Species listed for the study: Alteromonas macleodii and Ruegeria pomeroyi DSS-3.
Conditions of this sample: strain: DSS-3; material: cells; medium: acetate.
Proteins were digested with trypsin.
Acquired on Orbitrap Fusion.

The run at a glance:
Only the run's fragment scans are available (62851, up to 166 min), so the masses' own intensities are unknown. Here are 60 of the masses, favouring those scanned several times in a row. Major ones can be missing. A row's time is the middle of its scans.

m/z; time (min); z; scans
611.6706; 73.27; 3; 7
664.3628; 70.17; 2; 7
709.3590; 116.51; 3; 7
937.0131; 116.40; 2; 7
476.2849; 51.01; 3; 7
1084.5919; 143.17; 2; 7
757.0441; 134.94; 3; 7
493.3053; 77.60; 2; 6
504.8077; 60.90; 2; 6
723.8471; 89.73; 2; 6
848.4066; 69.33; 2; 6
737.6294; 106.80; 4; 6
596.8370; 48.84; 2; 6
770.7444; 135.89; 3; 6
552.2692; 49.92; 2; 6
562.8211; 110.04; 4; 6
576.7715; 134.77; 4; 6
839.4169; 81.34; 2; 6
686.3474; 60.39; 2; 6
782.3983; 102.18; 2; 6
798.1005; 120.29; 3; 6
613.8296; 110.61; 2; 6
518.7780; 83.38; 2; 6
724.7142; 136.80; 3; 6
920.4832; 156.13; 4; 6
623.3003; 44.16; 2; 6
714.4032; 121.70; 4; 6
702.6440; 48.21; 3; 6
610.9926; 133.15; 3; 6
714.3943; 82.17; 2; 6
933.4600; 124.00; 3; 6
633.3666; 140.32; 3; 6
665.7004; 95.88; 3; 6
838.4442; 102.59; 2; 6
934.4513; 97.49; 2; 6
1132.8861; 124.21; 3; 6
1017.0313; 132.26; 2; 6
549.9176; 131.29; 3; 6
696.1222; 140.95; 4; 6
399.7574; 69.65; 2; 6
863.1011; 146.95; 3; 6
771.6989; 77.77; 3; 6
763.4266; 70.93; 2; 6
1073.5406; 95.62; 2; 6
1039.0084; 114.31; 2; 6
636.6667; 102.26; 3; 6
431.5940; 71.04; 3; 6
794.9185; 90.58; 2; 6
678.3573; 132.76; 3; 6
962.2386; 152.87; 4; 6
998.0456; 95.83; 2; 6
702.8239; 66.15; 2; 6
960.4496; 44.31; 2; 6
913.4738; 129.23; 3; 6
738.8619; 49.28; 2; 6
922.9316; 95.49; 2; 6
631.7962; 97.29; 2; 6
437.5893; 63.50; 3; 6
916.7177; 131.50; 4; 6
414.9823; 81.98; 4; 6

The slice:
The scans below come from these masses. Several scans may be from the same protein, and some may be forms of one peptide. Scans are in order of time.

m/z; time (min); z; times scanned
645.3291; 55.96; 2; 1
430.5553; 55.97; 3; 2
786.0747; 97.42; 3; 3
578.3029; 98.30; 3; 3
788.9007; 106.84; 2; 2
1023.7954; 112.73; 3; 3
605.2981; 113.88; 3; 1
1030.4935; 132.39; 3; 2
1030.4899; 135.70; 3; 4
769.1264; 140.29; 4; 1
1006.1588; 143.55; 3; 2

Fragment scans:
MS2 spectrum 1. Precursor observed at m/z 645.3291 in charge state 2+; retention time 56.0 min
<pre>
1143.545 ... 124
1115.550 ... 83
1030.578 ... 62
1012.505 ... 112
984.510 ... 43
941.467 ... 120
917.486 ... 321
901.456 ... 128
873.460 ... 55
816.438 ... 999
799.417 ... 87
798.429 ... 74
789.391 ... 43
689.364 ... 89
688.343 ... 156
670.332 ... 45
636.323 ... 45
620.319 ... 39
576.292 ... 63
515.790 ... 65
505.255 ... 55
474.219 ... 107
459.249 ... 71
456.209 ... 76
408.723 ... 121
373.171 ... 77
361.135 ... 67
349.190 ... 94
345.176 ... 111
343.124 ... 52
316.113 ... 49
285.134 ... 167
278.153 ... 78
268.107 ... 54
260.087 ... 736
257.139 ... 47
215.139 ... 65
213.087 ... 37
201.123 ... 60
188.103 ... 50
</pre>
Candidates:
  SGDLTPVRDAMK, near certain
Interpreted peaks: y7 816.438, b3 260.087, y8 917.486, b11 1143.545, y7²⁺ 408.723, b9 941.467, b10 1012.505, a4 345.176, b5 474.219, y3 349.190, y7-NH3 799.417, a11 1115.550, y2 278.153, b4 373.171, b5-H2O 456.209, y7-H2O 798.429, y8²⁺ 459.249, int(LT) 215.139, y9²⁺ 515.790, y9 1030.578, int(PVRDAM) 670.332, parent-H2O²⁺ 636.323, a10 984.510, y5 620.319

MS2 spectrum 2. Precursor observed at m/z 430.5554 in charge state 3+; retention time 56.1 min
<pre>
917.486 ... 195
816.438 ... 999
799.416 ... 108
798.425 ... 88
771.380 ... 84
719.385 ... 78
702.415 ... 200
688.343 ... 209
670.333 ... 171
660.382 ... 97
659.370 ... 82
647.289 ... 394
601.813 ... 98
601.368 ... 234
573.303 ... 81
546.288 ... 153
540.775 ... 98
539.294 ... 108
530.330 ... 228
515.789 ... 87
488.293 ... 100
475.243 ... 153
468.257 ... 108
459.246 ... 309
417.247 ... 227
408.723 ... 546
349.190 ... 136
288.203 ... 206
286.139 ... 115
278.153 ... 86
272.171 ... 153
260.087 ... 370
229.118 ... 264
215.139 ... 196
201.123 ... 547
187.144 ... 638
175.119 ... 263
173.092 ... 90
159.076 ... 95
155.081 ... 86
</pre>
Same neutral mass as scan 1, in a different charge state and at about the same time. Recurring here: that scan's b3, y2, y3, y7, y7²⁺, y8, y8²⁺ and y9²⁺.
Candidates:
  SGDLTPVRDAMK, near certain
Interpreted peaks: y7 816.438, y7²⁺ 408.723, b3 260.087, y8²⁺ 459.246, y8 917.486, b7 670.333, y3 349.190, int(GDL) 286.139, int(PVRDA) 539.294, y7-NH3 799.416, int(PVRD) 468.257, y11²⁺ 601.813, y7-H2O 798.425, y9²⁺ 515.789, y2 278.153, y10²⁺ 573.303, y6 719.385

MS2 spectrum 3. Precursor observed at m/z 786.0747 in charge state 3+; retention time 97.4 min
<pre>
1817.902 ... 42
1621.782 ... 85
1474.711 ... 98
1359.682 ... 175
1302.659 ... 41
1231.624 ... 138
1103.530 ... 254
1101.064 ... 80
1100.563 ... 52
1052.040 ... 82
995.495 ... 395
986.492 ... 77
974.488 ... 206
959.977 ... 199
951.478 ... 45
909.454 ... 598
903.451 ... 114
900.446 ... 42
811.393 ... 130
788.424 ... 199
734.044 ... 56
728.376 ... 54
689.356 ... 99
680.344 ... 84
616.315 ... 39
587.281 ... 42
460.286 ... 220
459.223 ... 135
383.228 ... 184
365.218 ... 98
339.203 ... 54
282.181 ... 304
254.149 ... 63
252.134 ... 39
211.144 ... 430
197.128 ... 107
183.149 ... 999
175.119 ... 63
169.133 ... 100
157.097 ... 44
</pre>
Candidates:
  GVPIATPVFDGAKEADVNDALTR, near certain
Interpreted peaks: int(PI-CO) 183.149, y17²⁺ 909.454, int(PI) 211.144, y19²⁺ 995.495, int(PIA) 282.181, y10 1103.530, y4 460.286, y9 974.488, y18²⁺ 959.977, y7 788.424, int(PIAT) 383.228, y13 1359.682, y11 1231.624, int(PVFD) 459.223, y15²⁺ 811.393, y8 903.451, int(VP) 197.128, int(VP-CO) 169.133, y6 689.356, y14 1474.711, y15 1621.782, y13²⁺ 680.344, y20²⁺ 1052.040, y21²⁺ 13C 1101.064, y19-H2O²⁺ 986.492, b3 254.149, y1 175.119, y21³⁺ 734.044, y21²⁺ 1100.563, b2 157.097, y17-H2O²⁺ 900.446, int(PVFDGA) 587.281, y17 1817.902, y12 1302.659, y11²⁺ 616.315

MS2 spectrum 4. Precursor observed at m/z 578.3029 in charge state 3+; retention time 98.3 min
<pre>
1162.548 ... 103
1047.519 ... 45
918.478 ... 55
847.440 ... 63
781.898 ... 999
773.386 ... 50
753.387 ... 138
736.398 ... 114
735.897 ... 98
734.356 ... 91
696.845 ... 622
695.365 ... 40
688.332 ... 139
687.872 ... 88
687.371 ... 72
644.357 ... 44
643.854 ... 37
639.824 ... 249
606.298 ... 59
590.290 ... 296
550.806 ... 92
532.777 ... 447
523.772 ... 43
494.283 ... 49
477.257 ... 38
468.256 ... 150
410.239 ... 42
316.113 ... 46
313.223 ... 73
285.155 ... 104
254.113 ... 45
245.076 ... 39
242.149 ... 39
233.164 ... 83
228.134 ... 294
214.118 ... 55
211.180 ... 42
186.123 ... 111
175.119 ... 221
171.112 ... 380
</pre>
Candidates:
  GLGLNVDEALQEYRR, near certain
Interpreted peaks: y13²⁺ 781.898, y11²⁺ 696.845, y8²⁺ 532.777, b2 171.112, y9²⁺ 590.290, b3 228.134, y10²⁺ 639.824, y1 175.119, y7²⁺ 468.256, y11-NH3²⁺ 688.332, y12²⁺ 753.387, int(NV-CO) 186.123, int(GLN) 285.155, y9-NH3 1162.548, y5-NH3 734.356, y6-NH3 847.440, y4-NH3 606.298, int(NV) 214.118, y7-NH3 918.478, y13-NH3²⁺ 773.386, y3 494.283, int(DEA) 316.113, y8-NH3 1047.519, y8-H2O²⁺ 523.772, int(LQ) 242.149, int(DE) 245.076, y3-NH3 477.257

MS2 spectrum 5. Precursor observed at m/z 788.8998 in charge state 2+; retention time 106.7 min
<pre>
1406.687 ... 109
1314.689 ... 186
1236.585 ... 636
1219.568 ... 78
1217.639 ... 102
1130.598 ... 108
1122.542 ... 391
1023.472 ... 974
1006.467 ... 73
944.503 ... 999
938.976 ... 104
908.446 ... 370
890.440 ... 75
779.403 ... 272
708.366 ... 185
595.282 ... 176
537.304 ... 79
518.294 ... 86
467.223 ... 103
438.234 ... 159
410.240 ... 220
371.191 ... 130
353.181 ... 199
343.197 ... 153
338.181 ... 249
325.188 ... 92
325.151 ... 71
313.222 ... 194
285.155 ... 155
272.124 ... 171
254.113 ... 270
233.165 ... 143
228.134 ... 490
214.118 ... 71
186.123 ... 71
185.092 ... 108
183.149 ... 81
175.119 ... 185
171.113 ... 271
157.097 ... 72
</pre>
Relative to scan 4, the neutral mass is about 156.10 Da lighter. The peaks in common include scan 4's b2, b3 and y1. Shifted by that mass: scan 4's y3 to 338.181 (y2 here).
Candidates:
  GLGLNVDEALQEYR, near certain
Interpreted peaks: y8 1023.472, y10 1236.585, b3 228.134, y9 1122.542, y7 908.446, y6 779.403, b2 171.113, y2 338.181, int(LQE-H2O) 353.181, y1 175.119, y5 708.366, y4 595.282, b5-NH3 438.234, int(GLN) 285.155, int(LQE) 371.191, y12 1406.687, y3 467.223, b6-NH3 537.304, y10-NH3 1219.568, y7-H2O 890.440, int(NV) 214.118, int(NV-CO) 186.123
Another precursor seems to contribute: LFPSSVPLTDELTR (2+, m/z 787.92): y4 518.294, y8 944.503, y10 1130.598, y11 1217.639, y12 1314.689

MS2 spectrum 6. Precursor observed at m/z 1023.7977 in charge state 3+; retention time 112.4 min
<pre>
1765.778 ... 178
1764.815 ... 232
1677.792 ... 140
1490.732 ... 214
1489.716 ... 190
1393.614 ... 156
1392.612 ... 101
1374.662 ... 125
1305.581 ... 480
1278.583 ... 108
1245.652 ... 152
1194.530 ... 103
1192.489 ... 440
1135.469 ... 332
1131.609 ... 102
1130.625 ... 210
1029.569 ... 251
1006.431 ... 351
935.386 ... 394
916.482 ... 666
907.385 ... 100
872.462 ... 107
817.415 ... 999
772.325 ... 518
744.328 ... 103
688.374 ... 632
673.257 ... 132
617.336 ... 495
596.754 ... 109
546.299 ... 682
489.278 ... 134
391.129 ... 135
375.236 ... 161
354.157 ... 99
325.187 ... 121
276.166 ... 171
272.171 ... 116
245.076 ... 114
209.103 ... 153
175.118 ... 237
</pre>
Candidates:
  HAYGEDVYAEGISGMDEDTLVEAAGNVTR, near certain
Interpreted peaks: y8 817.415, y5 546.299, y9 916.482, y7 688.374, b7 772.325, y6 617.336, b12 1305.581, b11 1192.489, b8 935.386, b9 1006.431, b10 1135.469, y10 1029.569, y1 175.118, y17 1764.815, y14 13C 1490.732, y11 1130.625, y14 1489.716, y2 276.166, y3 375.236, b13 13C 1393.614, b2 209.103, y12 1245.652, y16 1677.792, int(SGMD) 391.129, y4 489.278, b6 673.257, int(ED) 245.076, b11²⁺ 596.754, a7 744.328, b13 1392.612, b3-H2O 354.157

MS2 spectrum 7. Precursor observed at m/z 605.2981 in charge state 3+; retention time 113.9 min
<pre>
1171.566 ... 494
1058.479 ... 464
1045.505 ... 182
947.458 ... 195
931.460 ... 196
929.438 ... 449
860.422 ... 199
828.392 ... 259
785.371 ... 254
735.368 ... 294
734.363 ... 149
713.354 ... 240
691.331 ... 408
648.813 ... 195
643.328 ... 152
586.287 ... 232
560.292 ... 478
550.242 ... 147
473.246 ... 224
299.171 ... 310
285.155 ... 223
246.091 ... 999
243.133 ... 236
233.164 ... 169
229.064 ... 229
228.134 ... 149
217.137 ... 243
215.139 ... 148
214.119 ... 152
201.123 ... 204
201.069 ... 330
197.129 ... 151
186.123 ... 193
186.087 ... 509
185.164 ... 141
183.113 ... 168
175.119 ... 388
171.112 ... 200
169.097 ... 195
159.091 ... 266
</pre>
Candidates:
  MNVGQILETHMGWAAR, near certain
Interpreted peaks: b2 246.091, int(GQ) 186.087, y10 1171.566, y5 560.292, y9 1058.479, y8 929.438, y6 691.331, y1 175.119, int(GQI) 299.171, y13²⁺ 735.368, imm. W 159.091, y7 828.392, int(LE) 243.133, y10²⁺ 586.287, b2-NH3 229.064, int(VGQ) 285.155, int(NV-CO) 186.123, int(NV) 214.119, b6 643.328, int(LE-CO) 215.139
Another precursor seems to contribute: ESLEEALNAFAEAHGTK (3+, m/z 606.29): y7 713.354, y8 860.422, y9 931.460, y10 1045.505

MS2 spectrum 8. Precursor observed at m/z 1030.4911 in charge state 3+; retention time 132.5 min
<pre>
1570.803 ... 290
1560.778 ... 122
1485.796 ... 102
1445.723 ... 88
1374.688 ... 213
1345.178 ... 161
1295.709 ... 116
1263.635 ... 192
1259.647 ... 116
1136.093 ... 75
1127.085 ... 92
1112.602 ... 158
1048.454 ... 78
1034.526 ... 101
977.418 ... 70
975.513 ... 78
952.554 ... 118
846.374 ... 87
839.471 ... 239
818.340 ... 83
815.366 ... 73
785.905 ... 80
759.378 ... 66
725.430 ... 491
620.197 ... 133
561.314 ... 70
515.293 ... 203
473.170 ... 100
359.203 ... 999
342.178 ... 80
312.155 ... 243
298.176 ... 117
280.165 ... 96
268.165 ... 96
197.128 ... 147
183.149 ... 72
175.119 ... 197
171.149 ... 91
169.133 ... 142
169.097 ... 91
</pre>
Candidates:
  VVPMEDM(ox)PFLADGTPVDFC(cam)LNPLGVPSR, toss-up
  VVPM(ox)EDMPFLADGTPVDFC(cam)LNPLGVPSR, toss-up
Localization is not certain.
Interpreted peaks (first sequence): y3 359.203, y7 725.430, y14 1570.803, int(PVD) 312.155, y8 839.471, y12 1374.688, y5 515.293, y1 175.119, int(VP) 197.128, int(VP-CO) 169.133, y9 952.554, int(TPV) 298.176, y11 1259.647, int(PMED) 473.170, int(TPV-H2O) 280.165, int(PLG) 268.165, a2 171.149, b7 818.340, y3-NH3 342.178, y14²⁺ 785.905

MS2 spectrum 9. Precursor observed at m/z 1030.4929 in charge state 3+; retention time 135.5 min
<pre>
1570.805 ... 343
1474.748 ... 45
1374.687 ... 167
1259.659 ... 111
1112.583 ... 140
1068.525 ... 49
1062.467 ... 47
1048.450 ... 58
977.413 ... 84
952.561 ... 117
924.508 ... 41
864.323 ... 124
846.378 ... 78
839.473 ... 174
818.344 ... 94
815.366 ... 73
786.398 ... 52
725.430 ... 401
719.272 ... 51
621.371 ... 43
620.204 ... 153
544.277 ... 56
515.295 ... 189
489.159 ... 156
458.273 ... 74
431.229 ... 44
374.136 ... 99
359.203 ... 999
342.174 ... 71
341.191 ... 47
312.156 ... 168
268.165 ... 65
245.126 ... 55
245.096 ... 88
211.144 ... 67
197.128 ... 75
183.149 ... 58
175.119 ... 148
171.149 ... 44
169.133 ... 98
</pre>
Candidates:
  VVPMEDM(ox)PFLADGTPVDFC(cam)LNPLGVPSR, toss-up
  VVPM(ox)EDMPFLADGTPVDFC(cam)LNPLGVPSR, toss-up
Localization is not certain.
Interpreted peaks (first sequence): y3 359.203, y7 725.430, y14 1570.805, y5 515.295, y8 839.473, int(PVD) 312.156, y12 1374.687, int(PMEDM(ox)) 620.204, y1 175.119, y10 1112.583, y9 952.561, y11 1259.659, int(VP-CO) 169.133, b7 818.344, int(M(ox)P) 245.096, int(VP) 197.128, y4 458.273, y3-NH3 342.174, int(PL) 211.144, int(PLG) 268.165, int(PL-CO) 183.149, int(PFLAD) 544.277, y2-NH3 245.126, y3-H2O 341.191, b9 1062.467, a2 171.149

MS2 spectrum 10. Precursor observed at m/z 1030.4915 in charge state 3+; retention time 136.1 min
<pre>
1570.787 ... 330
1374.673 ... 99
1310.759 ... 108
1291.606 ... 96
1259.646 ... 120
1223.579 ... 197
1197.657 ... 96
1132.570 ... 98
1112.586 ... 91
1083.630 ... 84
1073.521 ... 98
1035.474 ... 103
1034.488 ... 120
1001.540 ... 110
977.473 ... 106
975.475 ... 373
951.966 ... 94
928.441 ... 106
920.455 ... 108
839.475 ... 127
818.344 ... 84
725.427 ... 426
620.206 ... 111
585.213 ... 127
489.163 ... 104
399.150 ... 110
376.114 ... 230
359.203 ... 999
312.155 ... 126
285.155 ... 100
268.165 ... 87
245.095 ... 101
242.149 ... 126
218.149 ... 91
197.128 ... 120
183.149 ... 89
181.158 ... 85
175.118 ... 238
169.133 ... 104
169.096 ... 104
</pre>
Candidates:
  VVPMEDM(ox)PFLADGTPVDFC(cam)LNPLGVPSR, toss-up
  VVPM(ox)EDMPFLADGTPVDFC(cam)LNPLGVPSR, toss-up
Localization is not certain.
Interpreted peaks (first sequence): y3 359.203, y7 725.427, y14 1570.787, y1 175.118, int(MED) 376.114, y8 839.475, int(PVD) 312.155, y11 1259.646, int(VP) 197.128, int(PMEDM(ox)) 620.206, int(EDM(ox)P) 489.163, int(VP-CO) 169.133, int(M(ox)P) 245.095, y12 1374.673, y10 1112.586, int(PLG) 268.165, b7 818.344

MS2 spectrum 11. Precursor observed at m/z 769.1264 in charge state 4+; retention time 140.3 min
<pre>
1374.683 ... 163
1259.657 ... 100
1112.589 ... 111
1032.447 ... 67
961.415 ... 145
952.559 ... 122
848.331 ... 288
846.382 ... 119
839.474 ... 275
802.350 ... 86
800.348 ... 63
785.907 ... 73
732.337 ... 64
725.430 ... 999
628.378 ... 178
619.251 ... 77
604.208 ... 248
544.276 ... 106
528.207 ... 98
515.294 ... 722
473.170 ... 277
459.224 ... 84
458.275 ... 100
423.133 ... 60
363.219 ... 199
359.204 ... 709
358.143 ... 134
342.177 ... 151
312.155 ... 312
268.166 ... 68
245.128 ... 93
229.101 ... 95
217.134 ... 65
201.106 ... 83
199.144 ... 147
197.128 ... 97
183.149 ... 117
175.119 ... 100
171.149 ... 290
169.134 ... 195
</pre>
Candidates:
  VVPMEDMPFLADGTPVDFC(cam)LNPLGVPSR, near certain
Interpreted peaks: y7 725.430, y5 515.294, y3 359.204, int(PVD) 312.155, a2 171.149, int(PMED) 473.170, y8 839.474, int(PMEDM) 604.208, y7²⁺ 363.219, int(VP-CO) 169.134, y6 628.378, y12 1374.683, y3-NH3 342.177, b2 199.144, int(PME) 358.143, y9 952.559, y10 1112.589, int(PFLAD) 544.276, y4 458.275, y1 175.119, y11 1259.657, int(VP) 197.128, int(PM) 229.101, y2-NH3 245.128, b7 802.350, int(PVDF) 459.224, int(PM-CO) 201.106, int(PVDFC(cam)) 619.251, y14²⁺ 785.907, int(PLG) 268.166, int(PVDFC(cam)L) 732.337, int(DFC(cam)) 423.133

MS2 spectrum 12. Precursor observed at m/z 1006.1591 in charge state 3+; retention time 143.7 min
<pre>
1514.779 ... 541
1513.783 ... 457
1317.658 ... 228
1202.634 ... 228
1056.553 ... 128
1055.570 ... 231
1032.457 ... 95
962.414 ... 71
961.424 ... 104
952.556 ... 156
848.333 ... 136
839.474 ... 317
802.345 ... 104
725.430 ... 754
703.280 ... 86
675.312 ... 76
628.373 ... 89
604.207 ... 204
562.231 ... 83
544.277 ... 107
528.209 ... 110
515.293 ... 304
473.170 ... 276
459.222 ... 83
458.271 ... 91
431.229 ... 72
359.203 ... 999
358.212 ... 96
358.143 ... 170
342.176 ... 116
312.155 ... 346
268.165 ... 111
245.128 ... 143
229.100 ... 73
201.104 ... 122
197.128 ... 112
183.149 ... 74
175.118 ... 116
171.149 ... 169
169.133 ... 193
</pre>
Against scan 11, the neutral mass is about 57.02 Da lighter. Shared peaks include that scan's y1, y3, y4, y5, y6, y7, y8 and y9. Shifted by that mass: that scan's y10 to 1055.570, y11 to 1202.634, y12 to 1317.658.
Candidates:
  VVPMEDMPFLADGTPVDFCLNPLGVPSR, very likely
Interpreted peaks: y3 359.203, y7 725.430, y14 13C 1514.779, y14 1513.783, int(PVD) 312.155, y8 839.474, y5 515.293, int(PMED) 473.170, y10 1055.570, y11 1202.634, y12 1317.658, int(PMEDM) 604.207, int(VP-CO) 169.133, int(PME) 358.143, a2 171.149, y9 952.556, y2-NH3 245.128, int(PM-CO) 201.104, y3-NH3 342.176, y1 175.118, int(VP) 197.128, int(PLG) 268.165, int(PFLAD) 544.277, b7 802.345, int(PFL) 358.212, y4 458.271, y6 628.373, int(PVDF) 459.222, int(PVDFC) 562.231, int(PVDFCL) 675.312, int(PM) 229.100

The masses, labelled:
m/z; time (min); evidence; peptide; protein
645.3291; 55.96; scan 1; SGDLTPVRDAMK; rpoB
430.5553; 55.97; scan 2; SGDLTPVRDAMK; rpoB
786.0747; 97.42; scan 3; GVPIATPVFDGAKEADVNDALTR; rpoB
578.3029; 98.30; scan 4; GLGLNVDEALQEYRR; rpoB
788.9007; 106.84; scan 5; GLGLNVDEALQEYR; rpoB
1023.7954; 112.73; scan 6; HAYGEDVYAEGISGMDEDTLVEAAGNVTR; rpoB
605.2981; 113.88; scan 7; MNVGQILETHMGWAAR; rpoB
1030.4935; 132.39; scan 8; VVPMEDM(ox)PFLADGTPVDFC(cam)LNPLGVPSR (site uncertain); rpoB
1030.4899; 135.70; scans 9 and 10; VVPMEDM(ox)PFLADGTPVDFC(cam)LNPLGVPSR (site uncertain); rpoB
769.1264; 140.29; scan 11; VVPMEDMPFLADGTPVDFC(cam)LNPLGVPSR; rpoB
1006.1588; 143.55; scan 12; VVPMEDMPFLADGTPVDFCLNPLGVPSR; rpoB

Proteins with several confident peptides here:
- Scans 1, 2, 3, 4, 5, 6, 7, 8, 9, 10, 11 and 12: 7 peptides of DNA-directed RNA polymerase subunit beta (rpoB, Q5LMQ5). These scans cover residues 1111-1233 of its 1378 residues.